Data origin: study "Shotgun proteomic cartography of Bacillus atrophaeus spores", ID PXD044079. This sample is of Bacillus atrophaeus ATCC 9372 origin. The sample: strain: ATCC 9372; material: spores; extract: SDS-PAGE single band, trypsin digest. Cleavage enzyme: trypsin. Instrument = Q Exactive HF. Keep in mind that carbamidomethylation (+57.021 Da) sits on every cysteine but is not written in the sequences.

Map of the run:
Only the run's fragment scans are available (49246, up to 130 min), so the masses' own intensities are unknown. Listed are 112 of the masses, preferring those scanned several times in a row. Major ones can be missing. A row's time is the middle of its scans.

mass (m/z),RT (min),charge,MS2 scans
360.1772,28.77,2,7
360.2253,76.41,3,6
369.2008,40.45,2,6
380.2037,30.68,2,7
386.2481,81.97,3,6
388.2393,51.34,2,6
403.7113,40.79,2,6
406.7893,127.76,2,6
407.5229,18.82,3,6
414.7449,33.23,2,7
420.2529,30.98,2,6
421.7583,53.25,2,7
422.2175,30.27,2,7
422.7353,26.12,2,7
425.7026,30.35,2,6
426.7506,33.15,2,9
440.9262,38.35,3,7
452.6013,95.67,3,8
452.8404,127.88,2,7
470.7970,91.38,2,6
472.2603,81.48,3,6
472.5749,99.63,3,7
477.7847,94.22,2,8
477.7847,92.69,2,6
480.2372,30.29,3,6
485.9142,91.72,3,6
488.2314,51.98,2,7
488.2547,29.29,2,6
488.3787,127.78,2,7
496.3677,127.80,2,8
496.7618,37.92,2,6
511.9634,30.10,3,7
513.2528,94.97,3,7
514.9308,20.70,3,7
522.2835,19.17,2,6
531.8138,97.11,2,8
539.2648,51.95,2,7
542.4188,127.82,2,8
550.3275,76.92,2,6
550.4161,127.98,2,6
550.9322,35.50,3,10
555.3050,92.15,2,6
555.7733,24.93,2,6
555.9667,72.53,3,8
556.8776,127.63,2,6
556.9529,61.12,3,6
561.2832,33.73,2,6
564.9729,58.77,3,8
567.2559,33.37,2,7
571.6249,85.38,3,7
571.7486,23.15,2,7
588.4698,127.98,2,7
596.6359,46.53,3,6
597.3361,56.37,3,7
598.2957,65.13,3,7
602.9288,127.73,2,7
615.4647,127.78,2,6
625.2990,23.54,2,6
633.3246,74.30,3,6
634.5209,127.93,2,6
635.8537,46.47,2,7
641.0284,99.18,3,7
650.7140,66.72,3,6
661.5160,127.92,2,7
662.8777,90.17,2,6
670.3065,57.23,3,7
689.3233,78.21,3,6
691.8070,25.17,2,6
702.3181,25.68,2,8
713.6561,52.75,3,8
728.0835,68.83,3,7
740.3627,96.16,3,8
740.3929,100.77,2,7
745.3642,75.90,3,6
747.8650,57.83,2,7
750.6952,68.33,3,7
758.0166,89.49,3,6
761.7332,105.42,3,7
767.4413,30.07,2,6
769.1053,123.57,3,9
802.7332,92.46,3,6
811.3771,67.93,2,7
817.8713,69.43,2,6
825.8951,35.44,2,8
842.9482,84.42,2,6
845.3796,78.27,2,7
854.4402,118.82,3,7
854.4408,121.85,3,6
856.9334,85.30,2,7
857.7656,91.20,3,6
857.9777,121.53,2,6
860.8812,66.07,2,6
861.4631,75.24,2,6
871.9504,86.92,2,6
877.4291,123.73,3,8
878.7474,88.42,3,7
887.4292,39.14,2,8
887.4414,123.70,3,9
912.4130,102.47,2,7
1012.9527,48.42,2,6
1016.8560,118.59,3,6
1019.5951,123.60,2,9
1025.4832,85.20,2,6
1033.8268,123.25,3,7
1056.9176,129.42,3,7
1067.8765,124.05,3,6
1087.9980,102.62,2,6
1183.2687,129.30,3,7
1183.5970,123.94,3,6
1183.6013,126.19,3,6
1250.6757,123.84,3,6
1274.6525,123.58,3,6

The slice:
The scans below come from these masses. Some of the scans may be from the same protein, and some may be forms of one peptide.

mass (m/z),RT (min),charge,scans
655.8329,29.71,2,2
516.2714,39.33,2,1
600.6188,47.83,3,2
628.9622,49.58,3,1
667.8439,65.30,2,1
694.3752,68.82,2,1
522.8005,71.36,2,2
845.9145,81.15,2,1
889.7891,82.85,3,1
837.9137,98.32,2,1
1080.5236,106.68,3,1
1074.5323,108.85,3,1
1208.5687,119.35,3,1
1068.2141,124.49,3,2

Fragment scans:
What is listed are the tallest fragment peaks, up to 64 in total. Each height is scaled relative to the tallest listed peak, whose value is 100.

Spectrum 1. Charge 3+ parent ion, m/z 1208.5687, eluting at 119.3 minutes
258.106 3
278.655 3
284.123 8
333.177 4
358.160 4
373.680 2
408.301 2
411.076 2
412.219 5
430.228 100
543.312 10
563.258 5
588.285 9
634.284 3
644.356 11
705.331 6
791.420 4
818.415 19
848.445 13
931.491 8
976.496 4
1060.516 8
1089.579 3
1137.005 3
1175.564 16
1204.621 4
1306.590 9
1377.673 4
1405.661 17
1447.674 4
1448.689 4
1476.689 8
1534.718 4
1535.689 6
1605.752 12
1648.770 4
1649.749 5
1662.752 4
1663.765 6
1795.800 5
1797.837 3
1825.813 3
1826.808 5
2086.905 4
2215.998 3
Assigned peaks: 333.177 [y3 +DAK], 430.228 [y4 +P], 543.312 [y5 +I], 644.356 [y6 +T], 791.420 [y7 +F], 848.445 [y8 +G], 976.496 [y9 +Q], 1089.579 [y10 +L], 1204.621 [y11 +D], 1447.674 [y13 +NE], 1534.718 [y14 +S], 1648.770 [y15 +N], 2215.998 [y20], 563.258 [b5], 634.284 [b6 +A], 705.331 [b7 +A], 818.415 [b8 +I], 931.491 [b9 +I], 1060.516 [b10 +E], 1175.564 [b11 +D], 588.285 [b11++], 1306.590 [b12 +M], 1405.661 [b13 +V], 1476.689 [b14 +A], 1605.752 [b15 +E], 1662.752 [b16 +G], 1825.813 [b17 +Y], 2086.905 [b19 +FN], 412.219 [y4-H2O], 1377.673 [a13], 1797.837 [a17], 258.106 [internal DAA], 284.123 [internal PDA], 358.160 [internal IED], 1448.689 [y13 isotope], 1663.765 [b16 isotope], 1826.808 [b17 isotope]
Proposed sequence: SGRFDAAIIEDMVAEGYFNSNEDLQGFTIPDAK as its M+3 isotope
Estimated confidence: probable, 95%

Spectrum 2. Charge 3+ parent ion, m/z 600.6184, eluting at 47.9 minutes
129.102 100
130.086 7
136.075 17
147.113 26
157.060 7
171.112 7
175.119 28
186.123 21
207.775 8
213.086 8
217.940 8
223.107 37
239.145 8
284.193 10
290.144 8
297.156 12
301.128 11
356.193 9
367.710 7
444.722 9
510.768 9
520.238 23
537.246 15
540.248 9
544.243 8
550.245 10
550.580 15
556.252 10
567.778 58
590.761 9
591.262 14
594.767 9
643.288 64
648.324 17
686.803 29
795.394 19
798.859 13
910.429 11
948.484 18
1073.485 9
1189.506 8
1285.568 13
Assigned peaks: 175.119 [y1 +R], 290.144 [y2 +D], 520.238 [y4 +TE], 648.324 [y5 +K], 795.394 [y6 +F], 910.429 [y7 +D], 1073.485 [y8 +Y], 537.246 [y8++], 594.767 [y9++ +D], 1285.568 [y10 +P], 643.288 [y10++], 686.803 [y11++ +S], 186.123 [b2 +GK], 798.859 [y13-H2O++], 297.156 [b3-H2O], 213.086 [internal PD], 136.075 [immonium Y]
Proposed sequence: GKELSPDYDFKTEDR
Estimated confidence: confident, 99%

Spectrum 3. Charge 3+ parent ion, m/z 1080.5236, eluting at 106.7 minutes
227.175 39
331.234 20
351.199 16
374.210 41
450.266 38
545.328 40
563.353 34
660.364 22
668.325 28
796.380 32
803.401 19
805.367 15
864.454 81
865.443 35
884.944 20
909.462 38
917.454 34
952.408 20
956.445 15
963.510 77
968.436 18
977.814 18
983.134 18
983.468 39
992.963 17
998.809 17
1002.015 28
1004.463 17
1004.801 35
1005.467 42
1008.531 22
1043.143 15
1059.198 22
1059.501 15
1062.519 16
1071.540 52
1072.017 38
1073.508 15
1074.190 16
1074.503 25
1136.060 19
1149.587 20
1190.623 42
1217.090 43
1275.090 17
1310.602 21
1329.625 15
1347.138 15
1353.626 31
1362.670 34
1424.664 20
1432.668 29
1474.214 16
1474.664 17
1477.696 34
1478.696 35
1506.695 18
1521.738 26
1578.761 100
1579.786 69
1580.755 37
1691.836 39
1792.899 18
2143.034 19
Assigned peaks: 331.234 [y3 +LAK], 545.328 [y5 +VD], 660.364 [y6 +D], 864.454 [y8 +GF], 963.510 [y9 +V], 1478.696 [y14], 2143.034 [y19], 1072.017 [y19++], 1136.060 [y20++ +K], 1275.090 [y22++ +DY], 1310.602 [y23++ +A], 1506.695 [y27++], 1004.801 [y27+++], 227.175 [b2 +II], 374.210 [b3 +M[+15.9949]], 805.367 [b8], 968.436 [b9 +Y], 1424.664 [y26-NH3++], 1074.190 [p-H2O+++], 1074.503 [p-NH3+++]
Proposed sequence: IIM[+15.9949]GTSADYKPFEYKDGDN[+0.9840]IVGFDVDLAK as its M+1 isotope
Estimated confidence: likely, 80%
Alternative assignments: IIM[+15.9949]GTSADYKPFEYKDGDNIVGFDVDLAK as its M+2 isotope, unlikely, 10%

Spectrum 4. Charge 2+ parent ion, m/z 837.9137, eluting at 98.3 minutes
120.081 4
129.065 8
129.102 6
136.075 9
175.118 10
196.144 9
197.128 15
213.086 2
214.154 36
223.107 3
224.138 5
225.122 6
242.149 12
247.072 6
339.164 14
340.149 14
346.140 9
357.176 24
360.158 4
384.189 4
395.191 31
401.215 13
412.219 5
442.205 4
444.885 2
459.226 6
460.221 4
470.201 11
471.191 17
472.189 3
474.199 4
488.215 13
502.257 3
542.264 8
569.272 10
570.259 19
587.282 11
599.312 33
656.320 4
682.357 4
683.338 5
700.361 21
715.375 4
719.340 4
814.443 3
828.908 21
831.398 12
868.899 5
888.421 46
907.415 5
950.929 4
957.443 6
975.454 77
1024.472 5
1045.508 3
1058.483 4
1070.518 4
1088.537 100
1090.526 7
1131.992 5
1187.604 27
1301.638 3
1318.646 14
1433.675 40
Assigned peaks: 175.118 [y1 +R], 401.215 [y3 +PE], 502.257 [y4 +T], 599.312 [y5 +P], 831.398 [y7 +MT], 888.421 [y8 +G], 1088.537 [y10 +LS], 1187.604 [y11 +V], 1318.646 [y12 +M], 1433.675 [y13 +D], 242.149 [b2 +QI], 357.176 [b3 +D], 488.215 [b4 +M], 587.282 [b5 +V], 700.361 [b6 +L], 975.454 [b9 +SGM], 384.189 [y3-NH3], 1070.518 [y10-H2O], 224.138 [b2-H2O], 225.122 [b2-NH3], 339.164 [b3-H2O], 340.149 [b3-NH3], 470.201 [b4-H2O], 471.191 [b4-NH3], 569.272 [b5-H2O], 570.259 [b5-NH3], 682.357 [b6-H2O], 683.338 [b6-NH3], 957.443 [b9-H2O], 214.154 [a2], 460.221 [a4], 828.908 [p-H2O++], 247.072 [internal DM], 346.140 [internal DMV], 360.158 [internal IDM], 459.226 [internal IDMV]
Proposed sequence: QIDMVLSGMTPTPER
Estimated confidence: confident, 99%

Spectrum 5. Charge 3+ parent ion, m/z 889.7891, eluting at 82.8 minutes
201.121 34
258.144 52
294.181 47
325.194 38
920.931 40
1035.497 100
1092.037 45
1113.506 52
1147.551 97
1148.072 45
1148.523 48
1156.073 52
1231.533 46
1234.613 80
Assigned peaks: 294.181 [y2 +FK], 1113.506 [y9], 1035.497 [y18++], 1092.037 [y19++ +L], 1156.073 [y20++ +Q], 201.121 [b2 +TV], 258.144 [b3 +G], 1147.551 [y20-NH3++]
Proposed sequence: TVGVQLGSIQEEKGKELSPDYDFK
Estimated confidence: probable, 90%

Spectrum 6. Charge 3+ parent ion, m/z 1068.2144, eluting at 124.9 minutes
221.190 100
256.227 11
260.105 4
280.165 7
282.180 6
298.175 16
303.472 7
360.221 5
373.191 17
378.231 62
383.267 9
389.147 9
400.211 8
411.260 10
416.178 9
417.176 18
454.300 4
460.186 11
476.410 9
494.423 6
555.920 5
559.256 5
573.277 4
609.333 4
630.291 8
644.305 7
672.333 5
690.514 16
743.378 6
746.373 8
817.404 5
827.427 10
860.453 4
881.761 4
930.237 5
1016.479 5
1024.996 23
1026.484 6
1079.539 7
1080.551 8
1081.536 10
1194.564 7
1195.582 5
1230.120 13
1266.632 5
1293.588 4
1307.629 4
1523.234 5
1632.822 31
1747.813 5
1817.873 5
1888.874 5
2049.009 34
Assigned peaks: none
Proposed sequence: no reliable match

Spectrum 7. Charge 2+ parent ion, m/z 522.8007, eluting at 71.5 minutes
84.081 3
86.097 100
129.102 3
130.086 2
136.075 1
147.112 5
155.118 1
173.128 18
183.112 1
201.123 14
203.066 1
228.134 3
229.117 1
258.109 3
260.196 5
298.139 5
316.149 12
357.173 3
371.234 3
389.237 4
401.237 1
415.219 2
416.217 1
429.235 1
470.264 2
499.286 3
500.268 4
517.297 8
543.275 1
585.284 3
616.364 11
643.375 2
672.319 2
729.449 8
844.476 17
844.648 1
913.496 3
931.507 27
Assigned peaks: 147.112 [y1 +K], 260.196 [y2 +I], 389.237 [y3 +E], 517.297 [y4 +Q], 616.364 [y5 +V], 729.449 [y6 +L], 844.476 [y7 +D], 931.507 [y8 +S], 201.123 [b2 +IS], 316.149 [b3 +D], 429.235 [b4 +L], 129.102 [y1-H2O], 130.086 [y1-NH3], 499.286 [y4-H2O], 500.268 [y4-NH3], 913.496 [y8-H2O], 183.112 [b2-H2O], 298.139 [b3-H2O], 173.128 [a2], 401.237 [a4], 203.066 [internal SD], 228.134 [internal VQ], 229.117 [internal DL], 258.109 [internal QE], 415.219 [internal SDLV], 84.081 [immonium K-NH3], 86.097 [immonium L/I]
Proposed sequence: ISDLVQEIK
Estimated confidence: confident, 99%

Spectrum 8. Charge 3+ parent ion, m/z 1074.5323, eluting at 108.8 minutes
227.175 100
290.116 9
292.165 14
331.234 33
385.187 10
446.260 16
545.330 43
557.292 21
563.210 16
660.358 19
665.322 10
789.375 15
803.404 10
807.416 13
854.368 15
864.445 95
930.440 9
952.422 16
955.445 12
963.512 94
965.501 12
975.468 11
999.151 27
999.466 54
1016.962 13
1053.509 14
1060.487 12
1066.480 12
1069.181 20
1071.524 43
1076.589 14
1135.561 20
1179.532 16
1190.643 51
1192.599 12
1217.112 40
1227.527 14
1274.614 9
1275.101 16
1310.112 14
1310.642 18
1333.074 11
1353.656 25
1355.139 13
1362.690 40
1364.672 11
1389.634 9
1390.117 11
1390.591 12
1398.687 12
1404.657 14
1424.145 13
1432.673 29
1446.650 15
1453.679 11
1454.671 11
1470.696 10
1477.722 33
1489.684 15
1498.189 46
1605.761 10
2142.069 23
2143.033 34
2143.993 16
Assigned peaks: 331.234 [y3 +LAK], 446.260 [y4 +D], 545.330 [y5 +V], 660.358 [y6 +D], 807.416 [y7 +F], 864.445 [y8 +G], 963.512 [y9 +V], 1076.589 [y10 +I], 1190.643 [y11 +N], 1362.690 [y13 +GD], 1477.722 [y14 +D], 803.404 [y15++ +K], 2142.069 [y19], 1071.524 [y19++], 1135.561 [y20++ +K], 1217.112 [y21++ +Y], 1274.614 [y22++ +D], 1310.112 [y23++ +A], 1353.656 [y24++ +S], 1432.673 [y26++ +GT], 1498.189 [y27++ +M], 227.175 [b2 +II], 789.375 [b8], 1453.679 [b13], 930.440 [b16++ +YKD], 1424.145 [y26-NH3++], 1489.684 [y27-NH3++], 290.116 [internal MGT], 292.165 [internal YK], 1454.671 [b13 isotope]
Proposed sequence: IIMGTSADYKPFEYKDGDNIVGFDVDLAK
Estimated confidence: confident, 99%

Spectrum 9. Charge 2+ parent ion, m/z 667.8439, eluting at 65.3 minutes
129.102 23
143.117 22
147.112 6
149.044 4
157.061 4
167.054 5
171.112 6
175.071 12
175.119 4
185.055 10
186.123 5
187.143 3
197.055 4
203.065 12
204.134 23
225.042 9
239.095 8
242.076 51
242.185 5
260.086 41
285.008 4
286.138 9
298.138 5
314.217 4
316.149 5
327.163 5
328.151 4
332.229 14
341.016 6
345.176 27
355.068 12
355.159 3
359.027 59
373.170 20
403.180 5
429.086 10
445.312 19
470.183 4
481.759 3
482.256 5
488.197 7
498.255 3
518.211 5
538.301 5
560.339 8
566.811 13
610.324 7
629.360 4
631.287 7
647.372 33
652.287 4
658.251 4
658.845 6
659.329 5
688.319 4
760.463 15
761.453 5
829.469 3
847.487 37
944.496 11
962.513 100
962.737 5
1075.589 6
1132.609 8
Assigned peaks: 147.112 [y1 +K], 204.134 [y2 +G], 332.229 [y3 +K], 445.312 [y4 +L], 560.339 [y5 +D], 647.372 [y6 +S], 847.487 [y8 +SL], 962.513 [y9 +D], 481.759 [y9++], 1075.589 [y10 +I], 538.301 [y10++], 1132.609 [y11 +G], 566.811 [y11++], 610.324 [y12++ +S], 203.065 [b2 +DS], 260.086 [b3 +G], 373.170 [b4 +I], 488.197 [b5 +D], 688.319 [b7 +SL], 129.102 [y1-H2O], 186.123 [y2-H2O], 314.217 [y3-H2O], 629.360 [y6-H2O], 829.469 [y8-H2O], 944.496 [y9-H2O], 185.055 [b2-H2O], 242.076 [b3-H2O], 355.159 [b4-H2O], 470.183 [b5-H2O], 175.071 [a2], 345.176 [a4], 659.329 [p-NH3++], 143.117 [internal GI-CO], 171.112 [internal GI], 242.185 [internal LK], 286.138 [internal GID], 298.138 [internal IDS-H2O], 316.149 [internal IDS], 403.180 [internal DSLS]
Proposed sequence: DSGIDSLSDLKGK
Estimated confidence: confident, 99%

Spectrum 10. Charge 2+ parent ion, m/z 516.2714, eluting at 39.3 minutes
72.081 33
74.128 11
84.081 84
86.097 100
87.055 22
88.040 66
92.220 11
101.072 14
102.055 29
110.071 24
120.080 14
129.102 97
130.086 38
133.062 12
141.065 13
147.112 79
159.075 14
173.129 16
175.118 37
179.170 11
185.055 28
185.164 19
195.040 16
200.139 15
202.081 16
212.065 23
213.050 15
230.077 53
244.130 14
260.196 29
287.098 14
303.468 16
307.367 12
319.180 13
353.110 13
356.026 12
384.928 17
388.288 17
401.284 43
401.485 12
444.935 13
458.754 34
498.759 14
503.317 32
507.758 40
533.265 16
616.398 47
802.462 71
Assigned peaks: 147.112 [y1 +K], 260.196 [y2 +L], 388.288 [y3 +K], 503.317 [y4 +D], 616.398 [y5 +L], 802.462 [y7 +GE], 458.754 [y8++ +N], 230.077 [b2 +DN], 287.098 [b3 +G], 129.102 [y1-H2O], 130.086 [y1-NH3], 212.065 [b2-H2O], 213.050 [b2-NH3], 88.040 [a1], 202.081 [a2], 507.758 [p-NH3++], 244.130 [internal DK], 84.081 [immonium K-NH3], 86.097 [immonium L/I], 87.055 [immonium N], 102.055 [immonium E]
Proposed sequence: DNGELDKLK
Estimated confidence: confident, 99%

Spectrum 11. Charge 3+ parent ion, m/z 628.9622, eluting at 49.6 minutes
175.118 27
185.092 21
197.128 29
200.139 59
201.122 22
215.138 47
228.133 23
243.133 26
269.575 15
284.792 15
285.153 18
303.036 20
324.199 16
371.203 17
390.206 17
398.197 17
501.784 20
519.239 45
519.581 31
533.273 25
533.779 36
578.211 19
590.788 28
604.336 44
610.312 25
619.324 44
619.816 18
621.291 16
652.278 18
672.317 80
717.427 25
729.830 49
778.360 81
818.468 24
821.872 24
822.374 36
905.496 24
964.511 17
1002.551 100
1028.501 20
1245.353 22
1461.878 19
Assigned peaks: 175.118 [y1 +R], 533.273 [y8++], 590.788 [y9++ +D], 672.317 [y10++ +Y], 729.830 [y11++ +D], 778.360 [y12++ +P], 519.239 [y12+++], 821.872 [y13++ +S], 243.133 [b2 +EL], 215.138 [a2], 822.374 [y13++ isotope]
Proposed sequence: ELSPDYDFKTEDRNR
Estimated confidence: confident, 99%
Probable second peptide in the scan: AANPSTITITNR (2+), giving 390.206 [y3], 604.336 [y5], 717.427 [y6], 818.468 [y7], 905.496 [y8], 1002.551 [y9]

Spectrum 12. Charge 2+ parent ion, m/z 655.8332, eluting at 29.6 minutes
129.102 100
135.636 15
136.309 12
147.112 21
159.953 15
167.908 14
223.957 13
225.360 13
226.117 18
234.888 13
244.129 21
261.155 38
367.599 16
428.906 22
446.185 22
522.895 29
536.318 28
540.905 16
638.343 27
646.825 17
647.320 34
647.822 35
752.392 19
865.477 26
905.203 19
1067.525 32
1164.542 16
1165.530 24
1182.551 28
Assigned peaks: 147.112 [y1 +K], 261.155 [y2 +N], 536.318 [y4 +KF], 752.392 [y6 +TD], 865.477 [y7 +L], 1067.525 [y9 +SD], 1182.551 [y10 +D], 244.129 [b2 +KD], 446.185 [b4 +SD], 1164.542 [b10], 129.102 [y1-H2O], 1165.530 [y10-NH3], 226.117 [b2-H2O], 646.825 [p-H2O++], 647.320 [p-NH3++], 647.822 [p-NH3++ isotope]
Proposed sequence: KDSDLTDKFNK
Estimated confidence: confident, 99%

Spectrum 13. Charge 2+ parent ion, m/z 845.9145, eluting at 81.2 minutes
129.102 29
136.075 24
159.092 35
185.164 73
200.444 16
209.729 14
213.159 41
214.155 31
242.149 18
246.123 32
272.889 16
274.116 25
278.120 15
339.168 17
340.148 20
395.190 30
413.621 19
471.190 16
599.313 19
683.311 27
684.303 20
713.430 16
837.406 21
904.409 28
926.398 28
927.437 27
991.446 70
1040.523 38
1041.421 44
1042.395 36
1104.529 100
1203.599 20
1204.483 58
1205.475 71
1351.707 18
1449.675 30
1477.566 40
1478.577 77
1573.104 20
Compared with scan 4, this peptide measures about 16.00 Da heavier. Recurring here: that scan's b2 and y5. Shifted by that mass: scan 4's b9 to 991.446, y8 to 904.409, y10 to 1104.529, y11 to 1203.599, y13 to 1449.675.
Assigned peaks: 599.313 [y5], 904.409 [y8 +GM[+15.9949]T], 1104.529 [y10 +LS], 1203.599 [y11 +V], 1449.675 [y13 +DM], 242.149 [b2 +QI], 991.446 [b9], 339.168 [b3-H2O], 340.148 [b3-NH3], 471.190 [b4-NH3], 214.155 [a2]
Proposed sequence: QIDMVLSGM[+15.9949]TPTPER
Estimated confidence: probable, 90%
Probable second peptide in the scan: VISWYDNESGYSNR (2+), giving 213.159 [b2], 683.311 [y6], 926.398 [y8], 1041.421 [y9], 1204.483 [y10]

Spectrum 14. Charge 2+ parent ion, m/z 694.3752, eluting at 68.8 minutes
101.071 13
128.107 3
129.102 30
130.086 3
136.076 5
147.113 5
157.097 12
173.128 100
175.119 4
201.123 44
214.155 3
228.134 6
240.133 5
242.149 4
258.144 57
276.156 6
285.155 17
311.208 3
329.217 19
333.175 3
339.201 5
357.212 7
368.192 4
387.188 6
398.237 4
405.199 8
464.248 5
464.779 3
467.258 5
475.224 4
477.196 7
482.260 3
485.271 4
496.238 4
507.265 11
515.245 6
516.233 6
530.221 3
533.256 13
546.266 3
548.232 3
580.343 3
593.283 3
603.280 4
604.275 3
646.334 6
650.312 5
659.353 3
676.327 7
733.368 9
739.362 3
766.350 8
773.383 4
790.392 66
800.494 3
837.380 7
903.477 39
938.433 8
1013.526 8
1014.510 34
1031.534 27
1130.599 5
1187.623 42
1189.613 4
Assigned peaks: 147.113 [y1 +K], 276.156 [y2 +E], 405.199 [y3 +E], 533.256 [y4 +Q], 646.334 [y5 +I], 733.368 [y6 +S], 790.392 [y7 +G], 903.477 [y8 +L], 1031.534 [y9 +Q], 1130.599 [y10 +V], 1187.623 [y11 +G], 201.123 [b2 +TV], 258.144 [b3 +G], 357.212 [b4 +V], 485.271 [b5 +Q], 129.102 [y1-H2O], 130.086 [y1-NH3], 387.188 [y3-H2O], 515.245 [y4-H2O], 516.233 [y4-NH3], 1013.526 [y9-H2O], 1014.510 [y9-NH3], 507.265 [y9-H2O++], 240.133 [b3-H2O], 339.201 [b4-H2O], 467.258 [b5-H2O], 580.343 [b6-H2O], 173.128 [a2], 329.217 [a4], 157.097 [internal VG], 214.155 [internal QL-CO], 228.134 [internal VQ], 242.149 [internal QL], 285.155 [internal GVQ], 398.237 [internal GVQL], 101.071 [immonium Q]
Proposed sequence: TVGVQLGSIQEEK
Estimated confidence: confident, 99%
Probable second peptide in the scan: KGCSIINTASITAYQGNER (3+), giving 175.119 [y1], 475.224 [y4], 546.266 [b5], 603.280 [y5], 659.353 [b6], 766.350 [y6], 837.380 [y7], 938.433 [y8]

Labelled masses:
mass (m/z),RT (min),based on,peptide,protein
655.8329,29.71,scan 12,KDSDLTDKFNK,High affinity arginine ABC transporter binding lipoprotein (A0ABM5LZ24)
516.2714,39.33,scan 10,DNGELDKLK,High affinity arginine ABC transporter binding lipoprotein (A0ABM5LZ24)
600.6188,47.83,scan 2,GKELSPDYDFKTEDR,High affinity arginine ABC transporter binding lipoprotein (A0ABM5LZ24)
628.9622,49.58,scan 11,ELSPDYDFKTEDRNR,High affinity arginine ABC transporter binding lipoprotein (A0ABM5LZ24)
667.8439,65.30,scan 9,DSGIDSLSDLKGK,High affinity arginine ABC transporter binding lipoprotein (A0ABM5LZ24)
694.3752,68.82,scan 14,TVGVQLGSIQEEK,High affinity arginine ABC transporter binding lipoprotein (A0ABM5LZ24)
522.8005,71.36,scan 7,ISDLVQEIK,High affinity arginine ABC transporter binding lipoprotein (A0ABM5LZ24)
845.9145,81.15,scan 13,QIDMVLSGM[+15.9949]TPTPER,High affinity arginine ABC transporter binding lipoprotein (A0ABM5LZ24)
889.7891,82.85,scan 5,TVGVQLGSIQEEKGKELSPDYDFK,High affinity arginine ABC transporter binding lipoprotein (A0ABM5LZ24)
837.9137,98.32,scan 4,QIDMVLSGMTPTPER,High affinity arginine ABC transporter binding lipoprotein (A0ABM5LZ24)
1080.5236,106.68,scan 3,IIM[+15.9949]GTSADYKPFEYKDGDN[+0.9840]IVGFDVDLAK as its M+1 isotope (uncertain),High affinity arginine ABC transporter binding lipoprotein (A0ABM5LZ24)
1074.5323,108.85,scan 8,IIMGTSADYKPFEYKDGDNIVGFDVDLAK,High affinity arginine ABC transporter binding lipoprotein (A0ABM5LZ24)
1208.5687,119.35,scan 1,SGRFDAAIIEDMVAEGYFNSNEDLQGFTIPDAK as its M+3 isotope,High affinity arginine ABC transporter binding lipoprotein (A0ABM5LZ24)
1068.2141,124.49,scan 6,unlabelled,-

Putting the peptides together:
- Scans 1, 2, 3, 4, 5, 7, 8, 9, 10, 11, 12, 13 and 14: 11 peptides of High affinity arginine ABC transporter binding lipoprotein (BATR1942_10300, A0ABM5LZ24). These scans cover residues 34-62, 90-104, 126-210, 222-232 and 239-247 of its 255 residues.